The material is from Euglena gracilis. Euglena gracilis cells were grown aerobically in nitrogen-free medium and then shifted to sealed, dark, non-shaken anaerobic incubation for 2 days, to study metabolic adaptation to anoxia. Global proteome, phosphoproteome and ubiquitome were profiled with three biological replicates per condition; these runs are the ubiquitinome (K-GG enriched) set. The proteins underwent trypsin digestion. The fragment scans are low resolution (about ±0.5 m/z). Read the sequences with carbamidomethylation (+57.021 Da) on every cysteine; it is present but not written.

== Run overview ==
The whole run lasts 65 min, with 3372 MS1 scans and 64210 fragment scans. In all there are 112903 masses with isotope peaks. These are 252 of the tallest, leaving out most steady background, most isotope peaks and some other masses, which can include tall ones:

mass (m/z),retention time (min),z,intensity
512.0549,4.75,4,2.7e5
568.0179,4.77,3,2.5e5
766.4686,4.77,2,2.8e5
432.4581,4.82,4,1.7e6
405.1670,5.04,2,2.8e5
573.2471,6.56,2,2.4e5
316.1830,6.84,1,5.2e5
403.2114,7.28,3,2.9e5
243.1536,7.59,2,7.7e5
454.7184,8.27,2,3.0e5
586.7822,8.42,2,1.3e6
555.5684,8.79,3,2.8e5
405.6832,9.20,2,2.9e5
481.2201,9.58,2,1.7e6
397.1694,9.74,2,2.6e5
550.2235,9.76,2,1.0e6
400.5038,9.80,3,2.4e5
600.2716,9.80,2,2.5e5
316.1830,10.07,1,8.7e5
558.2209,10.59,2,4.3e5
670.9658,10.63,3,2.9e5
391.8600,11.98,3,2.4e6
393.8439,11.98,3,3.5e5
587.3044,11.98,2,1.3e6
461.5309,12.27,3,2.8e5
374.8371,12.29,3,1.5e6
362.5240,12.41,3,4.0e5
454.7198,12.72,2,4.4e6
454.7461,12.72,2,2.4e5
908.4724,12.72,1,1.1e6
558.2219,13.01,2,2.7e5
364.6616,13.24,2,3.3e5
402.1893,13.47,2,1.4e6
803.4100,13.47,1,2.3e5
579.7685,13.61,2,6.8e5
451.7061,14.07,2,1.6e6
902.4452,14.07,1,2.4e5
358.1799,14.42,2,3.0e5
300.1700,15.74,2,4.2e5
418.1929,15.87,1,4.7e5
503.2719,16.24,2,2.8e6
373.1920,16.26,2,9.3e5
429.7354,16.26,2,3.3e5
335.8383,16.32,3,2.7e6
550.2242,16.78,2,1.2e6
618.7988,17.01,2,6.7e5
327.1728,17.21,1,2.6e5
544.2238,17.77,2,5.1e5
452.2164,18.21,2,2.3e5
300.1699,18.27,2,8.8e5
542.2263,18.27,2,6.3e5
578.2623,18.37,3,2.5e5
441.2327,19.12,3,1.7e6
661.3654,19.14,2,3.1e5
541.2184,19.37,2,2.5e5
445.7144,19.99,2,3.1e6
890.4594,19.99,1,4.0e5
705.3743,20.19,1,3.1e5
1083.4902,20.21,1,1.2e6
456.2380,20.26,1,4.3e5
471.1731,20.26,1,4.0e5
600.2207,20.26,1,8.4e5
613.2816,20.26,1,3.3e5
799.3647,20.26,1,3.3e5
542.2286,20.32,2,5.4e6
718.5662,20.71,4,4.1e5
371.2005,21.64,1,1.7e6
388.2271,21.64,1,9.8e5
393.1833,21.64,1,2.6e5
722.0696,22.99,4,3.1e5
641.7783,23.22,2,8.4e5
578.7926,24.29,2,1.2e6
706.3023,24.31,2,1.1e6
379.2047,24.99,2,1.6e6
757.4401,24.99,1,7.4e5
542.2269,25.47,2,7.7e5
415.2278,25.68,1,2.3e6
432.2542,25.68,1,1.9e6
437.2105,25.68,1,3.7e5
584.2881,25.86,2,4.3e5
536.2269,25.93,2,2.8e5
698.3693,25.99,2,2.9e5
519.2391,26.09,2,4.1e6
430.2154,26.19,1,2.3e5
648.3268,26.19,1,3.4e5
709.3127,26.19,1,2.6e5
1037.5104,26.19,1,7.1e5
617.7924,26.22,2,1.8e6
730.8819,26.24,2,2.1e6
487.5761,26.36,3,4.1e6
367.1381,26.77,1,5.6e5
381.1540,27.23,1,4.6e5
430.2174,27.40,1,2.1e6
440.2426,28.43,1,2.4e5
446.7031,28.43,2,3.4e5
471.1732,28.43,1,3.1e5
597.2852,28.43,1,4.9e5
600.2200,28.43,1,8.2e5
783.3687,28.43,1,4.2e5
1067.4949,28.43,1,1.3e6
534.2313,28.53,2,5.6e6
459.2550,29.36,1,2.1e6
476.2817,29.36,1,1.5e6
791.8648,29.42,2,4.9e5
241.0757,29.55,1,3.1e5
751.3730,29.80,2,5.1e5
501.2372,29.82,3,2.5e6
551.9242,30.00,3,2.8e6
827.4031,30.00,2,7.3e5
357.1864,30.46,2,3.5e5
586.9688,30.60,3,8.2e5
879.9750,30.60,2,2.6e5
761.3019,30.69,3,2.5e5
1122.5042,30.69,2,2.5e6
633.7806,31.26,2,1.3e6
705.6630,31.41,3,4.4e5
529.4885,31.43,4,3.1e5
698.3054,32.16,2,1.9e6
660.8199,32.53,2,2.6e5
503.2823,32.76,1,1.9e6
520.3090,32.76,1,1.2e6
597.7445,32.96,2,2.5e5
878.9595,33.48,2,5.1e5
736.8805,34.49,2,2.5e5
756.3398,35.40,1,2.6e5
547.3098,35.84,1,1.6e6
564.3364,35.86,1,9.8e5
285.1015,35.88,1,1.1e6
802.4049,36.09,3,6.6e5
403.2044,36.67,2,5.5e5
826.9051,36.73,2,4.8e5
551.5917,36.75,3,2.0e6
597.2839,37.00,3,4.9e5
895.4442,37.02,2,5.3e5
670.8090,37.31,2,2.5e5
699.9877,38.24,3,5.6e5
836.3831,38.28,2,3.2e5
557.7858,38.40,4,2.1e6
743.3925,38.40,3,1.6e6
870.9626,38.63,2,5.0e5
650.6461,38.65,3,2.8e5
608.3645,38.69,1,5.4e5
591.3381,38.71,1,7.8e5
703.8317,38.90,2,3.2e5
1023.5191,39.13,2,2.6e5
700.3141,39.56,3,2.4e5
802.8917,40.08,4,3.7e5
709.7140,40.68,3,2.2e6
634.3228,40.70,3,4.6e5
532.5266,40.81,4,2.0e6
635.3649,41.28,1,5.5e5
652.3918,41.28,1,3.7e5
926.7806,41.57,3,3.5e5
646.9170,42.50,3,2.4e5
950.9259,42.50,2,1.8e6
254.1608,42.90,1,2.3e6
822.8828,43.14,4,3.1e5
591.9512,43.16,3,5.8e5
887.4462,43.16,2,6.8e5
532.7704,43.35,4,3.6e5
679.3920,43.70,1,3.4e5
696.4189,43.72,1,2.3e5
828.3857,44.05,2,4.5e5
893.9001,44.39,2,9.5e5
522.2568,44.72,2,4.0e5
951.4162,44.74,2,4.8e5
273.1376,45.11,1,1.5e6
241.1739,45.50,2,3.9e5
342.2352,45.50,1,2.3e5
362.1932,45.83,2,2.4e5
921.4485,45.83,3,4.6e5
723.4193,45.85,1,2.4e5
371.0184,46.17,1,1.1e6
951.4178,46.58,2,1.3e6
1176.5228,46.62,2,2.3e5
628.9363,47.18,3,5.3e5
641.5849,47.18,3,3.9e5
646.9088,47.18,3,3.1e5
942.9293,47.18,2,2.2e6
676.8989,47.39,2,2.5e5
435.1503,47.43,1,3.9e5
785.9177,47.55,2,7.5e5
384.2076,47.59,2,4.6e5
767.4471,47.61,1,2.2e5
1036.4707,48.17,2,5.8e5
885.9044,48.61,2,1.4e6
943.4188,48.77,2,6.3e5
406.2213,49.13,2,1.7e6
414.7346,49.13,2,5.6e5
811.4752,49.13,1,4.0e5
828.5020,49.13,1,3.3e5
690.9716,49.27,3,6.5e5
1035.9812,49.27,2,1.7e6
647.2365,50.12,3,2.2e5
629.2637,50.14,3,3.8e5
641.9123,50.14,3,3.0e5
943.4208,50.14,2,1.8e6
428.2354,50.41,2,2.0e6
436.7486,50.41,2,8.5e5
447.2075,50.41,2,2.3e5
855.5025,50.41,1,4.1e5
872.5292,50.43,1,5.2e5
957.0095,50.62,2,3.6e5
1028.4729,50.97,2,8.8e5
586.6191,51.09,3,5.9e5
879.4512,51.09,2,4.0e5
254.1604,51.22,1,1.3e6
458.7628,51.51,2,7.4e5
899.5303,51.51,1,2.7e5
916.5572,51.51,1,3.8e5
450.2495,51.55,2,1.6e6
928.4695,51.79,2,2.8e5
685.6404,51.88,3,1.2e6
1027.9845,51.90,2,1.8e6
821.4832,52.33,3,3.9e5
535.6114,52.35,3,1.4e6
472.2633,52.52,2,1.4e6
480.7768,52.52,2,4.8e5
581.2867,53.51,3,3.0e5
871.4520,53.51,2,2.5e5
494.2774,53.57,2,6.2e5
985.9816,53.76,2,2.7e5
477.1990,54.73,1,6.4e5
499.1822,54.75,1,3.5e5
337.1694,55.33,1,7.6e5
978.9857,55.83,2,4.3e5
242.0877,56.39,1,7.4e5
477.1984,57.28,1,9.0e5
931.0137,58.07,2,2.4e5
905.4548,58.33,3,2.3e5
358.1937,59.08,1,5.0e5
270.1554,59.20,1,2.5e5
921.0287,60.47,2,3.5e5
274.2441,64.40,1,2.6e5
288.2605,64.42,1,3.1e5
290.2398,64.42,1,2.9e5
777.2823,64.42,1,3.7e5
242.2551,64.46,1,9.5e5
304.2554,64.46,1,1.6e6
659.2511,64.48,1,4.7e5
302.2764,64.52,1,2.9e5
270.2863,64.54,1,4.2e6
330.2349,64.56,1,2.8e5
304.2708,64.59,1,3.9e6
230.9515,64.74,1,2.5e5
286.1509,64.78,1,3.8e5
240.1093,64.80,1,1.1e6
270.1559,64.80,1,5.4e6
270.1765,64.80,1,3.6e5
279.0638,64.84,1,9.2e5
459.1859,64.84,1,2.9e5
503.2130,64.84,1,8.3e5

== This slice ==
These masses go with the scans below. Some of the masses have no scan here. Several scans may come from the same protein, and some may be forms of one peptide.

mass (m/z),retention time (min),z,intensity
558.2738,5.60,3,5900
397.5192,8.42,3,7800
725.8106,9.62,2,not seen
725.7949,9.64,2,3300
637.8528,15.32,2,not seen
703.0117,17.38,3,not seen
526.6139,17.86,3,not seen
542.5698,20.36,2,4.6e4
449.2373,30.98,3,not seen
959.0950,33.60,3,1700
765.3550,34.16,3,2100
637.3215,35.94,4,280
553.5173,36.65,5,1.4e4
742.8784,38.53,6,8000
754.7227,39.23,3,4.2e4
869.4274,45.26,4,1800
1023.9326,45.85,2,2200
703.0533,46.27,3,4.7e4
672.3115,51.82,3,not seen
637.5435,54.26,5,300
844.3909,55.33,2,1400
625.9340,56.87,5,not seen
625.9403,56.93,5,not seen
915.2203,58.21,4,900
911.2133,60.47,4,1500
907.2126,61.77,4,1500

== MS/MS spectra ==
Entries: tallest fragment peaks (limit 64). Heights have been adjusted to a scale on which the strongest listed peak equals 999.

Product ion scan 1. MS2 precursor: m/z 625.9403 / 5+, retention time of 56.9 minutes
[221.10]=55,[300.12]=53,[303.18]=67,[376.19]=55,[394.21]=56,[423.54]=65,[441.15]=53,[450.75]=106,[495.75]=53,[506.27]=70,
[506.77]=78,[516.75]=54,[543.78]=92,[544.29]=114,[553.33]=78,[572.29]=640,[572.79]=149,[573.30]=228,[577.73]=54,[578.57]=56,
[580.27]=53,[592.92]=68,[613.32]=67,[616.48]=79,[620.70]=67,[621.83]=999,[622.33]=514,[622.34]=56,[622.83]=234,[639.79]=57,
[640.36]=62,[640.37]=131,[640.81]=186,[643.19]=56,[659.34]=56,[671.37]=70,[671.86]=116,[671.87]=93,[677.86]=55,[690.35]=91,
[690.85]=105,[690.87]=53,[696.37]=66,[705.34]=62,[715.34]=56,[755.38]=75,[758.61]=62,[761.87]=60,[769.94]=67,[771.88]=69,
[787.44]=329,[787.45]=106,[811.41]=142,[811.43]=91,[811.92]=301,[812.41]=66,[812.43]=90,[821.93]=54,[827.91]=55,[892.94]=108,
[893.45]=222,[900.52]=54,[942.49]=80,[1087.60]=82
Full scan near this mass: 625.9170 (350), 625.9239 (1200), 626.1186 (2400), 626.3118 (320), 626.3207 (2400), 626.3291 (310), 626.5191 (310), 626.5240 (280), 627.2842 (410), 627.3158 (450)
Peptide call: TFQDDKRLYIVLEYVVGGELFSHLRK, probability 90%
Ions assigned:
| m/z | ion |
|---|---|
| 303.18 | y2 |
| 553.33 | y4 |
| 640.37 | y5 |
| 787.44 | y6 |
| 900.52 | y7 |
| 450.75 | y7(2+) |
| 544.29 | y9(2+) |
| 572.29 | y10(2+) |
| 621.83 | y11(2+) |
| 671.86 | y12(2+) |
| 640.81 | b10(2+) |
| 690.85 | b11(2+) |
| 811.92 | b13(2+) |
| 893.45 | b14(2+) |
| 942.49 | b15(2+) |
| 221.10 | a2 |

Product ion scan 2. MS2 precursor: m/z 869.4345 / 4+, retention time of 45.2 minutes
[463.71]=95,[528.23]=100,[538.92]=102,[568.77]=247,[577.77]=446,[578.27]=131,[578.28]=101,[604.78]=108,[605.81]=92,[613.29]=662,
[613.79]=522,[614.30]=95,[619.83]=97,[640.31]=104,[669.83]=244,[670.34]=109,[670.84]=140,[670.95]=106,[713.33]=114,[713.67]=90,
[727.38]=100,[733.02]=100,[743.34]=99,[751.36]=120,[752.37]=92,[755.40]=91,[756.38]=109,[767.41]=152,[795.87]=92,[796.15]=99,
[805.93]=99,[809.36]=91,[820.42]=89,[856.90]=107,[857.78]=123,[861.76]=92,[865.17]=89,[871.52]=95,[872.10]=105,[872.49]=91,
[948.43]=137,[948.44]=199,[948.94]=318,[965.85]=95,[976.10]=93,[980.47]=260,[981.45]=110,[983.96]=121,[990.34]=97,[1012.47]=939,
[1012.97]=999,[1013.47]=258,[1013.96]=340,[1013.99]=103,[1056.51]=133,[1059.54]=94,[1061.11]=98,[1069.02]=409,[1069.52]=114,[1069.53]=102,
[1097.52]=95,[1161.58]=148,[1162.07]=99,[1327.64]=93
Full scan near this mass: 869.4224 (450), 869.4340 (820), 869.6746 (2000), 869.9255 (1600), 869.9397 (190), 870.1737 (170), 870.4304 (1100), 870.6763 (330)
Peptide call: ETEVKPGQWVAILGACGGLGHVGVQYAKAM(ox)GM(ox)K, probability 90%
Ions assigned:
| m/z | ion |
|---|---|
| 1059.54 | y9 |
| 948.94 | y18(2+) |
| 1069.02 | y21(2+) |
| 528.23 | b9(2+) |
| 577.77 | b10(2+) |
| 613.29 | b11(2+) |
| 713.33 | y21(3+) or a7 |
| 983.96 | y19(2+) or b19(2+) |
| 1012.47 | y20(2+) or b20(2+) |
| 865.17 | precursor-H2O(4+) |

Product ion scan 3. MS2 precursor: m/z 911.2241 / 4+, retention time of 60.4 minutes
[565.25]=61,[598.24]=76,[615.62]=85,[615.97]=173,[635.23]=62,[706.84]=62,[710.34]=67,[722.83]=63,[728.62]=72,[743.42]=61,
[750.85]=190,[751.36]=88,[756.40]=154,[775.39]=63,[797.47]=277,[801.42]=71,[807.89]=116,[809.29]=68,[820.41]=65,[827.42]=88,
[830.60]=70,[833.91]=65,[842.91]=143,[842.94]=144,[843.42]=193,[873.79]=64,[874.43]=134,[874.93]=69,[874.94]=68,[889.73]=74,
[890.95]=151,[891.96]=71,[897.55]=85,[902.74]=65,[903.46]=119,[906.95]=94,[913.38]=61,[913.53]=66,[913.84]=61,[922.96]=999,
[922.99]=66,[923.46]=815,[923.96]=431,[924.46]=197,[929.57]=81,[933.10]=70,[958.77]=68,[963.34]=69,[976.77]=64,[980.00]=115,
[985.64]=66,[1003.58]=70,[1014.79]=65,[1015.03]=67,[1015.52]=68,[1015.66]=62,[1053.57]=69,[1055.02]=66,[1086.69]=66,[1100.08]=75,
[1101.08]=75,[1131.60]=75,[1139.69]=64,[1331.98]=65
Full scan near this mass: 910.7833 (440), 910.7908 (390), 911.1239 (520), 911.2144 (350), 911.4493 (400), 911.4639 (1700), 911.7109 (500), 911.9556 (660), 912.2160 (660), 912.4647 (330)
Peptide call: QGLDM(ox)LRPVGTCVGIALPPGEFSVDLFSMILHR, probability 90%
Ions assigned:
| m/z | ion |
|---|---|
| 756.40 | y6 |
| 903.46 | y7 |
| 1131.60 | y9 |
| 797.47 | y13(2+) |
| 874.43 | y15(2+) |
| 922.96 | y16(2+) |
| 980.00 | y17(2+) |
| 1015.03 | y18(2+) |
| 1100.08 | y20(2+) |
| 830.60 | b7 |
| 750.85 | b14(2+) |
| 807.89 | b15(2+) |
| 843.42 | b16(2+) |
| 615.97 | y10(2+) or y16(3+) |
| 890.95 | b17-NH3(2+) or b17-H2O(2+) |
| 906.95 | precursor-H2O(4+) |

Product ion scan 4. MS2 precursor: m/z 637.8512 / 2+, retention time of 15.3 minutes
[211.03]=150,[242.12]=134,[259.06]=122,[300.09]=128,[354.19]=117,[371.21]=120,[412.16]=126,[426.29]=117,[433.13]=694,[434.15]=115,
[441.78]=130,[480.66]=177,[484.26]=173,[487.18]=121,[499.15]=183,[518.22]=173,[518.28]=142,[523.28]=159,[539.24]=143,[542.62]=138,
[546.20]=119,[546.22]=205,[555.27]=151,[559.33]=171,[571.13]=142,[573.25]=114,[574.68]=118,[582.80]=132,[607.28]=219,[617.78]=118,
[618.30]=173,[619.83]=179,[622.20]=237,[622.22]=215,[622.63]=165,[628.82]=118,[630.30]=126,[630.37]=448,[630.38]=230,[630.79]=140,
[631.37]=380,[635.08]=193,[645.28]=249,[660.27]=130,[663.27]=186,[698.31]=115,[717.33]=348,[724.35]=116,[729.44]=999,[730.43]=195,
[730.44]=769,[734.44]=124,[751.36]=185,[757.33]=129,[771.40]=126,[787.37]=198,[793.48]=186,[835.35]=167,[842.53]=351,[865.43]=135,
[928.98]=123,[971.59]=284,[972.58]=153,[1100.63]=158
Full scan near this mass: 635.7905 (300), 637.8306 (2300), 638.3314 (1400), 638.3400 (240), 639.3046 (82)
Peptide call: SSEEIVAAVK(gg)K, probability 90% / SSEEIVAAVKK(gg), probability 5%
The fragments leave the site open.
Ions assigned under the best match:
| m/z | ion |
|---|---|
| 559.33 | y4 |
| 630.37 | y5 |
| 729.44 | y6 |
| 842.53 | y7 |
| 971.59 | y8 |
| 1100.63 | y9 |
| 433.13 | b4 |
| 546.22 | b5 |
| 645.28 | b6 |
| 787.37 | b8 |
| 371.21 | y2-H2O |
| 698.31 | b7-H2O |
| 628.82 | precursor-H2O(2+) |
| 434.15 | b4 iso1 |
| 730.43 | y6 iso1 |
| 972.58 | y8 iso1 |

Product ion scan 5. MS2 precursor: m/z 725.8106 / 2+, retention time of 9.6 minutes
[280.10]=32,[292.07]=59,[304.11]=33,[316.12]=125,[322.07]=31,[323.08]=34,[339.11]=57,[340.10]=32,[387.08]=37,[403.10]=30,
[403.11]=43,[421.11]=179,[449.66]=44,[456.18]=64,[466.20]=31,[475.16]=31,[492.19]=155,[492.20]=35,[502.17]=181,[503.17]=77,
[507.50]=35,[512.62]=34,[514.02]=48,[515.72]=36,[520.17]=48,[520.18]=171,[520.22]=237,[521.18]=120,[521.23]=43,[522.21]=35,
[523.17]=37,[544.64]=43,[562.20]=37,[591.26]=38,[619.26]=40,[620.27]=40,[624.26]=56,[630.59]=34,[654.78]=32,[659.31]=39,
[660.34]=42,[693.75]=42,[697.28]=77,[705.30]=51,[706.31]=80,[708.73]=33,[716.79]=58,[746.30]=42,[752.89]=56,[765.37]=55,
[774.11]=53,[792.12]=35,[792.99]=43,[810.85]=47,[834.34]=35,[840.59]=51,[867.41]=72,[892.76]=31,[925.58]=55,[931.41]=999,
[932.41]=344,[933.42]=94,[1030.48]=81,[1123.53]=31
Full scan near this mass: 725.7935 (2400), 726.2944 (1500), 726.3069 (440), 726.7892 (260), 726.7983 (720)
Peptide call: GM(ox)SEVPENAPM(ox)EK, probability 99%
Ions assigned:
| m/z | ion |
|---|---|
| 591.26 | y5 |
| 705.30 | y6 |
| 834.34 | y7 |
| 931.41 | y8 |
| 1030.48 | y9 |
| 697.28 | y12(2+) |
| 292.07 | b3 |
| 421.11 | b4 |
| 746.30 | b7 |
| 403.11 | b4-H2O |
| 492.19 | a5 |
| 502.17 | b5-H2O or y4-H2O |
| 520.18 | y4 or b5 |
| 932.41 | y8 iso1 |

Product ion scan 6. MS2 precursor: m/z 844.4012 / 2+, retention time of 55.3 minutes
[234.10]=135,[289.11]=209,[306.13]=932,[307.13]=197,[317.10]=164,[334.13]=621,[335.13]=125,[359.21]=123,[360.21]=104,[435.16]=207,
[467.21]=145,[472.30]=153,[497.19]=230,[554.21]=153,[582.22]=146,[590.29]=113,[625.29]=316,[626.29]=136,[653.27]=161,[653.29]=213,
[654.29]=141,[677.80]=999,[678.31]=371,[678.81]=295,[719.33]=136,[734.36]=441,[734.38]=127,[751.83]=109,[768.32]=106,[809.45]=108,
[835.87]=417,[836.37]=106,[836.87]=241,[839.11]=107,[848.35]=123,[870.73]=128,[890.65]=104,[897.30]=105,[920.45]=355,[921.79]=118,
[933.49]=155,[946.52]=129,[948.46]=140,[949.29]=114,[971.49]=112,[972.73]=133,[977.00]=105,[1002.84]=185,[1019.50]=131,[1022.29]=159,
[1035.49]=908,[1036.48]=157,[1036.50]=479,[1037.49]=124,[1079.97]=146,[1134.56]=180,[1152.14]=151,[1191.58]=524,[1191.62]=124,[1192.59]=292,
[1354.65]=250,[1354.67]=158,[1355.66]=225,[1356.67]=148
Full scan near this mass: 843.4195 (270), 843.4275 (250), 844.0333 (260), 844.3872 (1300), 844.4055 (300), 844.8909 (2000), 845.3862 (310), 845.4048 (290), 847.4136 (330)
Peptide call: WFYGVDWDM(ox)LLAR, probability 99%
Ions assigned:
| m/z | ion |
|---|---|
| 359.21 | y3 |
| 472.30 | y4 |
| 734.36 | y6 |
| 920.45 | y7 |
| 1035.49 | y8 |
| 1134.56 | y9 |
| 1191.58 | y10 |
| 1354.65 | y11 |
| 677.80 | y11(2+) |
| 334.13 | b2 |
| 497.19 | b3 |
| 554.21 | b4 |
| 653.29 | b5 |
| 768.32 | b6 |
| 306.13 | a2 |
| 625.29 | a5 |
| 835.87 | precursor-H2O(2+) |
| 1036.48 | y8 iso1 |

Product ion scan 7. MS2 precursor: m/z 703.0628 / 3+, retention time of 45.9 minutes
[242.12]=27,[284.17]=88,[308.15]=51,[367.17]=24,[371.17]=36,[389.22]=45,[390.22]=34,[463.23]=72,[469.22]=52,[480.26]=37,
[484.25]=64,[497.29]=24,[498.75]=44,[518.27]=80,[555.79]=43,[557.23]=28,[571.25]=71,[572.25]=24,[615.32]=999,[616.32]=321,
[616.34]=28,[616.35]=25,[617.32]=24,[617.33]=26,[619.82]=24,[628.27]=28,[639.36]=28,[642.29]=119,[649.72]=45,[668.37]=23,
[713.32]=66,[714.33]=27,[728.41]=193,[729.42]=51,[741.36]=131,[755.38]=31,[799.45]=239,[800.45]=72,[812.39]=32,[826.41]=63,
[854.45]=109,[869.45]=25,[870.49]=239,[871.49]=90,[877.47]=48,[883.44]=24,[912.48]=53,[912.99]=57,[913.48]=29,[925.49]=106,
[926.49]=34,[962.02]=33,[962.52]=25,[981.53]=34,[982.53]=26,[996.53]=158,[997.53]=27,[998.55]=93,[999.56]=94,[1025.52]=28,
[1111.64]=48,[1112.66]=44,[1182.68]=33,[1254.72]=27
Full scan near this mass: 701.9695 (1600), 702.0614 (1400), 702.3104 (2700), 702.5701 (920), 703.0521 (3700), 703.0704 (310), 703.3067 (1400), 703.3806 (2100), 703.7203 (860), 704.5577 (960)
Peptide call: (pyro)-QTASLSSLVLAETVPNPIRK, probability 90%
Ions assigned:
| m/z | ion |
|---|---|
| 998.55 | y19(2+) |
| 284.17 | b3 |
| 371.17 | b4 |
| 484.25 | b5 |
| 571.25 | b6 |
| 870.49 | b9 |
| 741.36 | b15(2+) |
| 572.25 | b6 iso1 |
| 871.49 | b9 iso1 |

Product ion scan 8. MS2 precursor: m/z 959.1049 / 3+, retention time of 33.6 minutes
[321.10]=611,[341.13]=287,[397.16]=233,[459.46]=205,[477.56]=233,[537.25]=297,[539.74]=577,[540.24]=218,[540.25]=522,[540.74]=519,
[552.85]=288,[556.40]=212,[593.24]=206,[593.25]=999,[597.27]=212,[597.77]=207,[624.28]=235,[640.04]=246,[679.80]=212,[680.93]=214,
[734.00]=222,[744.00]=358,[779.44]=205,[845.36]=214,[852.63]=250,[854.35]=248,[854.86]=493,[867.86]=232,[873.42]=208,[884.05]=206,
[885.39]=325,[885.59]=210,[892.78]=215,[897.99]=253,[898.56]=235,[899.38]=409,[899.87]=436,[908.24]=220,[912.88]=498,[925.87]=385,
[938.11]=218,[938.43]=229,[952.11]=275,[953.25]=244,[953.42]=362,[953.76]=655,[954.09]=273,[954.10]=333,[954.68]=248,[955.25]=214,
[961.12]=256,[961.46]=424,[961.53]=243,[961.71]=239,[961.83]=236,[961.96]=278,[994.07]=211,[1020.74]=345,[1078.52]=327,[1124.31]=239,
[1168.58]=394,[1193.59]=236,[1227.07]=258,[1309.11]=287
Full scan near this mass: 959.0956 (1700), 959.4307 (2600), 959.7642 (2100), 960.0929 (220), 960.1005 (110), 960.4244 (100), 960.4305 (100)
Peptide call: LM(ox)YLSK(gg)STNPEECNPQFLAEM(ox)AR, probability 90%
Ions assigned:
| m/z | ion |
|---|---|
| 593.25 | y5 |
| 1078.52 | y9 |
| 539.74 | y9(2+) |
| 854.86 | y14(2+) |
| 961.96 | y16(2+) |
| 1227.07 | y20(2+) |
| 537.25 | b4 |
| 624.28 | b5 |
| 1168.58 | b9 |
| 899.87 | b14(2+) |

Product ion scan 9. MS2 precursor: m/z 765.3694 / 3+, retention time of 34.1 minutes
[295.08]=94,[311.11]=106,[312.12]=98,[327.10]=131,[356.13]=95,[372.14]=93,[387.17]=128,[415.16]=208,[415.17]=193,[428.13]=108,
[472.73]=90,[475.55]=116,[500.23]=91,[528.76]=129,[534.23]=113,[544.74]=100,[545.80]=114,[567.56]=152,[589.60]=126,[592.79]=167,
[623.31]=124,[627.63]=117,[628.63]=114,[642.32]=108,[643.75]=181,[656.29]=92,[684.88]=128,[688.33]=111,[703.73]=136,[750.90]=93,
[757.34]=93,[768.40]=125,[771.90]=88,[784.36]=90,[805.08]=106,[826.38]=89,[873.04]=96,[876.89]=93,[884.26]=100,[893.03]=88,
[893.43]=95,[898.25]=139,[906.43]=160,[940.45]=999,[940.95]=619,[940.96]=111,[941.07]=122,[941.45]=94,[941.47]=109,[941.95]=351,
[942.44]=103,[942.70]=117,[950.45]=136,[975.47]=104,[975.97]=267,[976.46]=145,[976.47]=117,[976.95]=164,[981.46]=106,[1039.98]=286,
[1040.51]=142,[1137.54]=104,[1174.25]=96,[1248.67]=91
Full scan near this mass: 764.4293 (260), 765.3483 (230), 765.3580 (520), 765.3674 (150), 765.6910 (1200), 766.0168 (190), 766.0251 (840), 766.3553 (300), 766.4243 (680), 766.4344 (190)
Peptide call: SQQAPGSAVSLMYSQAGVHYGR, probability 90%
Ions assigned:
| m/z | ion |
|---|---|
| 688.33 | y6 |
| 1137.54 | y10 |
| 784.36 | y14(2+) |
| 940.45 | y18(2+) |
| 975.97 | y19(2+) |
| 1039.98 | y20(2+) |
| 415.16 | b4 |
| 656.29 | b7 |
| 826.38 | b9 |
| 768.40 | b15(2+) |
| 950.45 | b19(2+) |
| 327.10 | b3-NH3 |
| 941.95 | b19-H2O(2+) or b19-NH3(2+) |

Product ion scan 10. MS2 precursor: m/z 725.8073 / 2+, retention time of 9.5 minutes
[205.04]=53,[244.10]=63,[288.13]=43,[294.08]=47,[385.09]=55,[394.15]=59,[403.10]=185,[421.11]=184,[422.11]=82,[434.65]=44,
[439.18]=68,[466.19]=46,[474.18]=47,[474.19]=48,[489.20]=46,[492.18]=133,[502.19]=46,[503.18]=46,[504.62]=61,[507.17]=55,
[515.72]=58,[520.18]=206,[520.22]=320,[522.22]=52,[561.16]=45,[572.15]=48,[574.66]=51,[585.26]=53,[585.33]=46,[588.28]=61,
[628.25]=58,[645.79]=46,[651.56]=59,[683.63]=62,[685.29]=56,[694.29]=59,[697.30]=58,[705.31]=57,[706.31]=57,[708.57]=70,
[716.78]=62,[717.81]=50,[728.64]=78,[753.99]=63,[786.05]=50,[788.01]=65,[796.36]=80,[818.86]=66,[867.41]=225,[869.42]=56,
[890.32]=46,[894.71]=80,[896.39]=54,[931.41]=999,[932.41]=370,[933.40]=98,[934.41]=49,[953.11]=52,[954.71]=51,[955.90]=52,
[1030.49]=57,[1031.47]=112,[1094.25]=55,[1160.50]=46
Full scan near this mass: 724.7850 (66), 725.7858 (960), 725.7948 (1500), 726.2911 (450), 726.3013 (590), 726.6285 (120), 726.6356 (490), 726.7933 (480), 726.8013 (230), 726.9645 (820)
The same precursor as scan 5 and at about the same time. Recurring here: that scan's b4, y6, y8, y9 and y12(2+).
Peptide call: GM(ox)SEVPENAPM(ox)EK, probability 98%
Ions assigned:
| m/z | ion |
|---|---|
| 705.31 | y6 |
| 931.41 | y8 |
| 1030.49 | y9 |
| 515.72 | y9(2+) |
| 697.30 | y12(2+) |
| 205.04 | b2 |
| 421.11 | b4 |
| 403.10 | b4-H2O |
| 492.18 | a5 |
| 520.18 | y4 or b5 |
| 932.41 | y8 iso1 |

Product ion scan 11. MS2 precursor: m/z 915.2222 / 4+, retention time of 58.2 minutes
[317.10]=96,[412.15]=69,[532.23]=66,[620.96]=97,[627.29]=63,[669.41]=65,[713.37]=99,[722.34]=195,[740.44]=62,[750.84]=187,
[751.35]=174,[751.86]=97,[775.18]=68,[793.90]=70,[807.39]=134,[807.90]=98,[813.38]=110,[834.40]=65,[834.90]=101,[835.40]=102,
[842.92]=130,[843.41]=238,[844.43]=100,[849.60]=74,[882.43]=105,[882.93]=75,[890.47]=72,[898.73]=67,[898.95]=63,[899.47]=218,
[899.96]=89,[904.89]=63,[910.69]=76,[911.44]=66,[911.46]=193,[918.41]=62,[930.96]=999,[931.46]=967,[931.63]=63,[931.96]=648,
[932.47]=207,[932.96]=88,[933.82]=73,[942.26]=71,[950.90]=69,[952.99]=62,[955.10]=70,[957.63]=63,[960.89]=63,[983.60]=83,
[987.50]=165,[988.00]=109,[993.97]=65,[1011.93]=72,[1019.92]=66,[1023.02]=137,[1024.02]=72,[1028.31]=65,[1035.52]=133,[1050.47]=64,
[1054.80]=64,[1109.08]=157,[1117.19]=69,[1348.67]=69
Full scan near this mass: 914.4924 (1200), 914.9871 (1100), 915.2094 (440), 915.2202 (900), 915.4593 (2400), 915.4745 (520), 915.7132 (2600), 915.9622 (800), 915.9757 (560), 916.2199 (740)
Relative to scan 3, this peptide measures about 15.99 Da heavier. The peaks in common include scan 3's b14(2+) and b16(2+). Shifted by that mass, divided by the ion's charge: that scan's y15(2+) to 882.43, y16(2+) to 930.96, y18(2+) to 1023.02.
Peptide call: QGLDM(ox)LRPVGTCVGIALPPGEFSVDLFSM(ox)ILHR, probability 85%
Ions assigned:
| m/z | ion |
|---|---|
| 882.43 | y15(2+) |
| 930.96 | y16(2+) |
| 1023.02 | y18(2+) |
| 722.34 | b13(2+) |
| 750.84 | b14(2+) |
| 807.39 | b15(2+) |
| 843.41 | b16(2+) |
| 899.96 | b17(2+) |
| 813.38 | b7-NH3 |
| 890.47 | b17-H2O(2+) |
| 987.50 | y17(2+) or b19-H2O(2+) |

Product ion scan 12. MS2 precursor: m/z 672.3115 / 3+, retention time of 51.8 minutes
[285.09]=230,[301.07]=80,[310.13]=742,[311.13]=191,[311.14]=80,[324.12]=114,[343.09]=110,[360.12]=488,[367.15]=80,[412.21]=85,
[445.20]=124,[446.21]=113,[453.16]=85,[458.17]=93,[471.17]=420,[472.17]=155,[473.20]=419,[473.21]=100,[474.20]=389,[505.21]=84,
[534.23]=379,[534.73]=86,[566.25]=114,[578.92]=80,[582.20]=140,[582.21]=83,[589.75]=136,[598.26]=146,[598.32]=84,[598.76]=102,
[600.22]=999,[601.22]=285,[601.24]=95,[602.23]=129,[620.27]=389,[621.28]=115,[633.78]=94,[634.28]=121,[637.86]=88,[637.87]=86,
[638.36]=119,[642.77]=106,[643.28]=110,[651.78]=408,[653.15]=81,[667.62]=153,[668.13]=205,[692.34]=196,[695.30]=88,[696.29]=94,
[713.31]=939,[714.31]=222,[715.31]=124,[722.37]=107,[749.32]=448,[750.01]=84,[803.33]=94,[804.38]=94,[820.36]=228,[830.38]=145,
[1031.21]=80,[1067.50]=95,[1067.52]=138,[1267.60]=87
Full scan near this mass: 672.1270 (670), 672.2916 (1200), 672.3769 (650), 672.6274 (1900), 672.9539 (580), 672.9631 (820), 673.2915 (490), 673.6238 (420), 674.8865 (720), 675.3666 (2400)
Peptide call: unknown

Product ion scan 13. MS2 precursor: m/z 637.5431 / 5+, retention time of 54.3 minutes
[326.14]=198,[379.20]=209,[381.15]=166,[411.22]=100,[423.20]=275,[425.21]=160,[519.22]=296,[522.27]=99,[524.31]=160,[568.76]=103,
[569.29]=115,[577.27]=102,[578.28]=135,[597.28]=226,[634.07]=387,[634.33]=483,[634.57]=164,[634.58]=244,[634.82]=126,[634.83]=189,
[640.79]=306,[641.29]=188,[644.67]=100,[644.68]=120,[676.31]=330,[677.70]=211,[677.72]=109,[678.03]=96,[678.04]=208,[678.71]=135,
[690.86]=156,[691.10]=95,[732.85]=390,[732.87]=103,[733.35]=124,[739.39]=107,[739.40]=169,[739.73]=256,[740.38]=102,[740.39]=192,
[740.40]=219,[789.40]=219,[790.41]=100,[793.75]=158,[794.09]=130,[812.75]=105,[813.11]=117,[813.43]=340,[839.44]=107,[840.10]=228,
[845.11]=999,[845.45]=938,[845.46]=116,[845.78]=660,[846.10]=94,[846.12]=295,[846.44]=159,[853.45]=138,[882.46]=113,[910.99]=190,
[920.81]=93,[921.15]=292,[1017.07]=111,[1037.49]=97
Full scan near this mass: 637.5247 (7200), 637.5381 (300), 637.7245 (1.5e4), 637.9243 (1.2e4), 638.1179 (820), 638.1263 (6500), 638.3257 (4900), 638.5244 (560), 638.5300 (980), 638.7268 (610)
Peptide call: EVPVPEPGYGQVLIKIIASGVCHTDLHVR, probability 99%
Ions assigned:
| m/z | ion |
|---|---|
| 411.22 | y3 |
| 524.31 | y4 |
| 740.40 | y6 |
| 1037.49 | y8 |
| 640.79 | y11(2+) |
| 676.31 | y12(2+) |
| 732.85 | y13(2+) |
| 789.40 | y14(2+) |
| 853.45 | y15(2+) |
| 845.45 | y23(3+) |
| 326.14 | b3 |
| 425.21 | b4 |
| 522.27 | b5 |
| 634.33 | precursor-H2O(5+) |

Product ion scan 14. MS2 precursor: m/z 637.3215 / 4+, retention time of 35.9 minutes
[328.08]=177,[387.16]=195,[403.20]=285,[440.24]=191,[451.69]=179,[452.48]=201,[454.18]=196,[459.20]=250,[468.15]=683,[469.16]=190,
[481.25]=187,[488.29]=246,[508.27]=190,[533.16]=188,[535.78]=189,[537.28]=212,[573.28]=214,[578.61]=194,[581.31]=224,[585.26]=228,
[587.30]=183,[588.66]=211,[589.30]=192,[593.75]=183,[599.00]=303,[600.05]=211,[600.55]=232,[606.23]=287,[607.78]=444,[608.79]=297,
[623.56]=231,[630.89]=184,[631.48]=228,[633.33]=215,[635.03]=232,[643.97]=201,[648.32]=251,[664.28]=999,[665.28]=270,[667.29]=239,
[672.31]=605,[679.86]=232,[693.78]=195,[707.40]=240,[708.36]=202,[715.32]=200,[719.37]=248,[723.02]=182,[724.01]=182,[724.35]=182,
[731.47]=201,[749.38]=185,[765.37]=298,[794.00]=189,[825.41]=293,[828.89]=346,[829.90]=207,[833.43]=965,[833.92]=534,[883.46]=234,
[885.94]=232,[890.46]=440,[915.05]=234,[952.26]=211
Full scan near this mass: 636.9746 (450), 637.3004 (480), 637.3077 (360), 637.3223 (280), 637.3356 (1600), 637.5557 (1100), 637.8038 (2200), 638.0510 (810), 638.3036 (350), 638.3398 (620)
Peptide call: DTHNPVIIQVSQGGAAFYCGKGVK, probability 99%
Ions assigned:
| m/z | ion |
|---|---|
| 488.29 | y5 |
| 648.32 | y6 |
| 607.78 | y12(2+) |
| 672.31 | y13(2+) |
| 828.89 | y16(2+) |
| 468.15 | b4 |
| 664.28 | b6 |
| 890.46 | b8 |
| 469.16 | b4 iso1 |
| 665.28 | b6 iso1 |

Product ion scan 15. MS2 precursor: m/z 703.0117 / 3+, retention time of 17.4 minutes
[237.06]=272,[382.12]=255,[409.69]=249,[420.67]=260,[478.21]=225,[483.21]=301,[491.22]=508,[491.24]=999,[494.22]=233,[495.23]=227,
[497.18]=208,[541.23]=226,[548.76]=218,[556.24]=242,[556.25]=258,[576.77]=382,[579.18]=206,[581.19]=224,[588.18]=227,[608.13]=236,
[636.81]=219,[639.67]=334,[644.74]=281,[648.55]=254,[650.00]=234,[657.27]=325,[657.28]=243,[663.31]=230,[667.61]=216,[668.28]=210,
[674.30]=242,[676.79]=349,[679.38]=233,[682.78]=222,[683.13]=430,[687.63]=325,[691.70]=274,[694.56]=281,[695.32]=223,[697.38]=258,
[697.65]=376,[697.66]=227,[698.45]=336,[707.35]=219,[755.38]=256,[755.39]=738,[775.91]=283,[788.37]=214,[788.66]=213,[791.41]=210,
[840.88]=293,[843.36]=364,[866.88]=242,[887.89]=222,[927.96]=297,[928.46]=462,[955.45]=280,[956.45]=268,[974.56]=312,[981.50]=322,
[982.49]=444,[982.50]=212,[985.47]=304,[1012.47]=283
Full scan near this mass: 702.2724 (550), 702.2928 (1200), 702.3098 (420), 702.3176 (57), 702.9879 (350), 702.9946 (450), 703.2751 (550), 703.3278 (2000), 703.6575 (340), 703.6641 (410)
Peptide call: HDYLQGQIGNPEGPDKPNK, probability 99%
Ions assigned:
| m/z | ion |
|---|---|
| 755.39 | y7 |
| 981.50 | y9 |
| 491.24 | y9(2+) |
| 548.76 | y10(2+) |
| 576.77 | y11(2+) |
| 928.46 | y17(2+) |
| 985.47 | y18(2+) |
| 657.27 | b5 |
| 955.45 | b8 |
| 1012.47 | b9 |
| 676.79 | b12(2+) |

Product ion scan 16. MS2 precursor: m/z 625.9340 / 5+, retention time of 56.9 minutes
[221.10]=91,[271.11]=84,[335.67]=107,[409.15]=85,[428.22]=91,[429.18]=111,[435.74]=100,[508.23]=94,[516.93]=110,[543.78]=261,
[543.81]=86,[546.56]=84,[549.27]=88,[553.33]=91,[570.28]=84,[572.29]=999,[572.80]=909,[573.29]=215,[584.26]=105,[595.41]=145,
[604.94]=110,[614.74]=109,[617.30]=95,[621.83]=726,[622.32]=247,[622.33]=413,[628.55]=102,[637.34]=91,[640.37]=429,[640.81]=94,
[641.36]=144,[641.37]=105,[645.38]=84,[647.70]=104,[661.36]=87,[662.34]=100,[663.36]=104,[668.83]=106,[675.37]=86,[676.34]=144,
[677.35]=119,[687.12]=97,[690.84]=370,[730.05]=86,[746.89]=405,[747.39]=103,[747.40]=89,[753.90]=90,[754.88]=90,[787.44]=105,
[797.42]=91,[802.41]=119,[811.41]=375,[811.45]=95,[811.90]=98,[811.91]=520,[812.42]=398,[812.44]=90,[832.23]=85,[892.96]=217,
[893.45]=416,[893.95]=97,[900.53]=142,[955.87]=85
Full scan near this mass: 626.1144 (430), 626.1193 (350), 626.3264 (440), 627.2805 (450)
The same precursor as scan 1 and at about the same time. Recurring here: that scan's b13(2+), b14(2+), y4, y5, y6, y7, y10(2+) and y11(2+).
Peptide call: TFQDDKRLYIVLEYVVGGELFSHLRK, probability 90%
Ions assigned:
| m/z | ion |
|---|---|
| 553.33 | y4 |
| 640.37 | y5 |
| 787.44 | y6 |
| 900.53 | y7 |
| 572.29 | y10(2+) |
| 621.83 | y11(2+) |
| 584.26 | b9(2+) |
| 690.84 | b11(2+) |
| 746.89 | b12(2+) |
| 811.91 | b13(2+) |
| 893.45 | b14(2+) |
| 221.10 | a2 |

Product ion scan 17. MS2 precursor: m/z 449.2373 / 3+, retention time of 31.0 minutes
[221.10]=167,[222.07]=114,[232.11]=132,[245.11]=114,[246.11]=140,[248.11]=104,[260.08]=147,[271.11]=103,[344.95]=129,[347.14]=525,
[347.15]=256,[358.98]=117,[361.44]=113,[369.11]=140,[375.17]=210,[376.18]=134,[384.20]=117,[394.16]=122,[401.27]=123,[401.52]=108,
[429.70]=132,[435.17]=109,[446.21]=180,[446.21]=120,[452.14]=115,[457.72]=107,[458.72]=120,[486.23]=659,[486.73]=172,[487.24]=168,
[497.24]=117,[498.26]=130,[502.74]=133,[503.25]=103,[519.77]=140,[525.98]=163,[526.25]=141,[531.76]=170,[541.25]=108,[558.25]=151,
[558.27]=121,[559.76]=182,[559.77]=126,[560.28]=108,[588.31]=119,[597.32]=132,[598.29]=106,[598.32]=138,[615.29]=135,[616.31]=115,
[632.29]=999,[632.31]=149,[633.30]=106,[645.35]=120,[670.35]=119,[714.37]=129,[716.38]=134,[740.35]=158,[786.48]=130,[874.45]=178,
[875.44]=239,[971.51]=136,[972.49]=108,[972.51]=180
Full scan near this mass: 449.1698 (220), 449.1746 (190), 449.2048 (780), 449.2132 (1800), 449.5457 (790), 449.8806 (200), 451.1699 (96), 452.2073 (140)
Peptide call: VQFPK(gg)WVDGR, probability 99%
Ions assigned:
| m/z | ion |
|---|---|
| 232.11 | y2 |
| 347.14 | y3 |
| 446.21 | y4 |
| 632.29 | y5 |
| 874.45 | y6 |
| 971.51 | y7 |
| 486.23 | y7(2+) |
| 559.76 | y8(2+) |
| 375.17 | b3 |
| 714.37 | b5 |
| 972.49 | y7 iso1 |

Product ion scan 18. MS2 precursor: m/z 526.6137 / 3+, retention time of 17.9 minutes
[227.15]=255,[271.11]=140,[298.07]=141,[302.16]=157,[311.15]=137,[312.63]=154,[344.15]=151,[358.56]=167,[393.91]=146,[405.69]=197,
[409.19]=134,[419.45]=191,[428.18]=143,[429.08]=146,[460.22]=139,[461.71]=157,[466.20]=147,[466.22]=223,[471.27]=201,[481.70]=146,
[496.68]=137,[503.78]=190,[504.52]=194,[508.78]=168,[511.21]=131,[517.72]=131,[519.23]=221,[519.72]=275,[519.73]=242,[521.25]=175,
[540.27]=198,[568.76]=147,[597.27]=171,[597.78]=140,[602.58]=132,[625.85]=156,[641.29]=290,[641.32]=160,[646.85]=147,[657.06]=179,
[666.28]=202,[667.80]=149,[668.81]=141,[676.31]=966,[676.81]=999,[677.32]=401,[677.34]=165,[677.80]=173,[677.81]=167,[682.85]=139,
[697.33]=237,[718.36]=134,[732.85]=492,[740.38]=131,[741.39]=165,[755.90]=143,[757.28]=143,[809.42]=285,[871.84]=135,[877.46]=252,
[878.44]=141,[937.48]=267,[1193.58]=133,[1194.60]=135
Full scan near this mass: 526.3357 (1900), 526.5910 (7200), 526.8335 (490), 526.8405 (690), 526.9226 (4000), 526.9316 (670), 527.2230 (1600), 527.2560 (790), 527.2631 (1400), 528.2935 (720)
Peptide call: IIASGVCHTDLHVR, probability 99%
Ions assigned:
| m/z | ion |
|---|---|
| 740.38 | y6 |
| 877.46 | y7 |
| 568.76 | y9(2+) |
| 1193.58 | y10 |
| 597.27 | y10(2+) |
| 641.29 | y11(2+) |
| 676.81 | y12(2+) |
| 732.85 | y13(2+) |
| 227.15 | b2 |
| 298.07 | b3 |
| 878.44 | y7 iso1 |

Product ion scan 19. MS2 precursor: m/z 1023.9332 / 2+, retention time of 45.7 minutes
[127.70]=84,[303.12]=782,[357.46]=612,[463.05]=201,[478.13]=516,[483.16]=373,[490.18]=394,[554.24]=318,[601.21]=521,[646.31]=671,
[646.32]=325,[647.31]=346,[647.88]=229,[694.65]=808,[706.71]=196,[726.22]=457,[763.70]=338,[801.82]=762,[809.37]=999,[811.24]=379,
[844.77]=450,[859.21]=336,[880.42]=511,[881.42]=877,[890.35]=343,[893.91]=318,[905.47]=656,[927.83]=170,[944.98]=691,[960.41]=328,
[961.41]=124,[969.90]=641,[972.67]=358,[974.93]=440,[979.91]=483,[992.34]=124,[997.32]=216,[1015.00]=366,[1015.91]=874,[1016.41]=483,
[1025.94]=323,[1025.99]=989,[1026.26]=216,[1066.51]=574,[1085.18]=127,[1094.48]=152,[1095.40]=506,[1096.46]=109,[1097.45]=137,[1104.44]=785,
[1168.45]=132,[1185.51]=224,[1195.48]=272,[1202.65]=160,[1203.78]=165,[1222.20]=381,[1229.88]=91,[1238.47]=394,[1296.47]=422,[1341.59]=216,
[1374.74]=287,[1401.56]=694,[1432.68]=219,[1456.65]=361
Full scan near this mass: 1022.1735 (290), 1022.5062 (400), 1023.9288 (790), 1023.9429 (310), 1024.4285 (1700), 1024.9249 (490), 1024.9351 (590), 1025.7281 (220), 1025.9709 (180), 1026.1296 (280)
Peptide call: M(ox)NLDTDM(ox)QWAYWDGLR, probability 90%
Ions assigned:
| m/z | ion |
|---|---|
| 646.31 | y5 |
| 809.37 | y6 |
| 880.42 | y7 |
| 1066.51 | y8 |
| 1341.59 | y10 |
| 1456.65 | y11 |
| 490.18 | b4 |
| 1238.47 | b10 |
| 1401.56 | b11 |
| 1015.00 | precursor-H2O(2+) |

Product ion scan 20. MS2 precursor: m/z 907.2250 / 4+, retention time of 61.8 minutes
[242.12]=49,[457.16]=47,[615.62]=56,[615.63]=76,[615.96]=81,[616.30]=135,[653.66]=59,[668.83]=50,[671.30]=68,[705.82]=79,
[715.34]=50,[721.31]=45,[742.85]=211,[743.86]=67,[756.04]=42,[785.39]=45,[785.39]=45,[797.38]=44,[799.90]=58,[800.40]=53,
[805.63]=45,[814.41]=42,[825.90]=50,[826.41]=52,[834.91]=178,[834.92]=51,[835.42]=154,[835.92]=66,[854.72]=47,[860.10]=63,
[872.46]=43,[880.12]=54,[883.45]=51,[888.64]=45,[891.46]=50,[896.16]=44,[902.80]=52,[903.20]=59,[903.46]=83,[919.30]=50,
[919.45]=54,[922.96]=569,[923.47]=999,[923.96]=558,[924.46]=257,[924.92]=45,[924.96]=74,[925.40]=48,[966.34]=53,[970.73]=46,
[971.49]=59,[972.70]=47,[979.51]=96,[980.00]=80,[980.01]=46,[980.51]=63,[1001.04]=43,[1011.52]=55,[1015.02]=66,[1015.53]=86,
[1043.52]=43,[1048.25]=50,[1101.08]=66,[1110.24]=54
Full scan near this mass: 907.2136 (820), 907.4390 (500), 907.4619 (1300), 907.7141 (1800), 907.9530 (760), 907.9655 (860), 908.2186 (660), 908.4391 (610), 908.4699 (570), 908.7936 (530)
Relative to scan 3, this peptide measures about 16.00 Da lighter. Shared peaks include scan 3's y7 and y18(2+). Moved by the same mass, divided by the ion's charge: scan 3's b7 to 814.41, b14(2+) to 742.85.
Peptide call: QGLDMLRPVGTCVGIALPPGEFSVDLFSMILHR, probability 90%
Ions assigned:
| m/z | ion |
|---|---|
| 903.46 | y7 |
| 923.47 | y16(2+) |
| 1015.53 | y18(2+) |
| 814.41 | b7 |
| 742.85 | b14(2+) |
| 834.91 | b16(2+) |
| 891.46 | b17(2+) |
| 615.96 | y10(2+) or y16(3+) |
| 979.51 | y17(2+) or b19-H2O(2+) |

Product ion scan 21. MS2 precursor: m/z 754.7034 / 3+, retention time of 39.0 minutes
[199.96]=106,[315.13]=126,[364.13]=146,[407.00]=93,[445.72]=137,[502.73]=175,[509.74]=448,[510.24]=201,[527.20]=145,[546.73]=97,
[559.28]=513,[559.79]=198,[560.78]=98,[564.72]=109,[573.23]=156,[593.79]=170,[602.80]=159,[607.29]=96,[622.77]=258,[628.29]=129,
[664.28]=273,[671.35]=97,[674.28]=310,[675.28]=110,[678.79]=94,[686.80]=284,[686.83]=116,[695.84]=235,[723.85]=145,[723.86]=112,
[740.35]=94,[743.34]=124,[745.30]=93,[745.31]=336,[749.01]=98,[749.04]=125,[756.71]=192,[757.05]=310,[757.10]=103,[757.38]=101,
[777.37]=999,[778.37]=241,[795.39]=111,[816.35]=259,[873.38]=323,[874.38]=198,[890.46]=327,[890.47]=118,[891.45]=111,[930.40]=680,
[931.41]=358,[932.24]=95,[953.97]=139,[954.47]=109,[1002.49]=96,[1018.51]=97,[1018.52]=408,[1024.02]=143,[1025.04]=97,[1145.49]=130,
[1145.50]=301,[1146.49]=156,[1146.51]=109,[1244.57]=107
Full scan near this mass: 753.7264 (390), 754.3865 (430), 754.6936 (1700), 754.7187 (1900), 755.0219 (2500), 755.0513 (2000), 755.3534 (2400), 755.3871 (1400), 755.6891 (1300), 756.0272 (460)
Relative to scan 14, this peptide measures about 284.17 Da lighter. Recurring here: that scan's b6 and b8. Moved by the same mass: scan 14's y6 to 364.13 (y3 here).
Peptide call: DTHNPVIIQVSQGGAAFYCGK, probability 99%
Ions assigned:
| m/z | ion |
|---|---|
| 364.13 | y3 |
| 527.20 | y4 |
| 674.28 | y5 |
| 745.31 | y6 |
| 816.35 | y7 |
| 873.38 | y8 |
| 930.40 | y9 |
| 1145.50 | y11 |
| 573.23 | y11(2+) |
| 1244.57 | y12 |
| 622.77 | y12(2+) |
| 743.34 | y14(2+) |
| 664.28 | b6 |
| 777.37 | b7 |
| 890.46 | b8 |
| 445.72 | b8(2+) |
| 1018.52 | b9 |
| 509.74 | b9(2+) |
| 559.28 | b10(2+) |
| 602.80 | b11(2+) |
| 695.84 | b13(2+) |
| 723.85 | b14(2+) |
| 795.39 | b16(2+) |
| 593.79 | b11-H2O(2+) |
| 749.01 | precursor-H2O(3+) |
| 675.28 | y5 iso1 |
| 778.37 | b7 iso1 |
| 874.38 | y8 iso1 |
| 931.41 | y9 iso1 |
| 1146.49 | y11 iso1 |

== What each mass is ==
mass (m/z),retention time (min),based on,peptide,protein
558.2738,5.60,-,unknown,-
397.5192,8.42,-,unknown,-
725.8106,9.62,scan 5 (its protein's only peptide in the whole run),GM(ox)SEVPENAPM(ox)EK,E1BAP5B (rests on one peptide)
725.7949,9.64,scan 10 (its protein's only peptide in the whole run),GM(ox)SEVPENAPM(ox)EK,E1BAP5B (rests on one peptide)
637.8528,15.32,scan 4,SSEEIVAAVK(gg)K (site uncertain),Adh
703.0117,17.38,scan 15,HDYLQGQIGNPEGPDKPNK,alc
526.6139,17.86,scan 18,IIASGVCHTDLHVR,Adh
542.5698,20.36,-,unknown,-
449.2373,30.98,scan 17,VQFPK(gg)WVDGR,EPK2
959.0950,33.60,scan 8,LM(ox)YLSK(gg)STNPEECNPQFLAEM(ox)AR,pacB
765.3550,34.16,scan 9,SQQAPGSAVSLMYSQAGVHYGR,pacB
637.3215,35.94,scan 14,DTHNPVIIQVSQGGAAFYCGKGVK,alc
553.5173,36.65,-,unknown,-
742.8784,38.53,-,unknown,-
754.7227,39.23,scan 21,DTHNPVIIQVSQGGAAFYCGK,alc
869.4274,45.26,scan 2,ETEVKPGQWVAILGACGGLGHVGVQYAKAM(ox)GM(ox)K,Adh
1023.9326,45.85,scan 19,M(ox)NLDTDM(ox)QWAYWDGLR,alc
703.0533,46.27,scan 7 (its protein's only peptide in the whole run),(pyro)-QTASLSSLVLAETVPNPIRK,DDX57B (rests on one peptide)
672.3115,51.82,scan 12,unknown,-
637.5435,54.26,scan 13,EVPVPEPGYGQVLIKIIASGVCHTDLHVR,Adh
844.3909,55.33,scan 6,WFYGVDWDM(ox)LLAR,EPK2
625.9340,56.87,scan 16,TFQDDKRLYIVLEYVVGGELFSHLRK,EPK2
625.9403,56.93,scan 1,TFQDDKRLYIVLEYVVGGELFSHLRK,EPK2
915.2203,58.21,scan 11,QGLDM(ox)LRPVGTCVGIALPPGEFSVDLFSM(ox)ILHR,Adh
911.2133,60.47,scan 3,QGLDM(ox)LRPVGTCVGIALPPGEFSVDLFSMILHR,Adh
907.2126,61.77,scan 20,QGLDMLRPVGTCVGIALPPGEFSVDLFSMILHR,Adh

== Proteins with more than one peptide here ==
- Scans 1, 6, 16 and 17: 3 peptides of cAMP-dependent protein kinase catalytic subunit (EPK2, Q9SXP9, Euglena gracilis). These scans cover residues 88-113, 234-243 and 275-287 of its 336 residues.
- Scans 2, 3, 4, 11, 13, 18 and 20: 5 peptides of alcohol dehydrogenase (Adh, B8QU18, Euglena gracilis). These scans cover residues 17-45, 159-191, 221-231 and 253-285 of its 346 residues.
- Scans 8 and 9: 2 peptides of Photoactivated adenylate cyclase subunit beta (pacB, Q8S9F1, Euglena gracilis). These scans cover residues 59-81 and 285-306 of its 859 residues.
- Scans 14, 15, 19 and 21: 4 peptides of fructose-bisphosphate aldolase (alc, Q42729, Euglena gracilis). These scans cover residues 50-73, 283-298 and 305-323 of its 363 residues.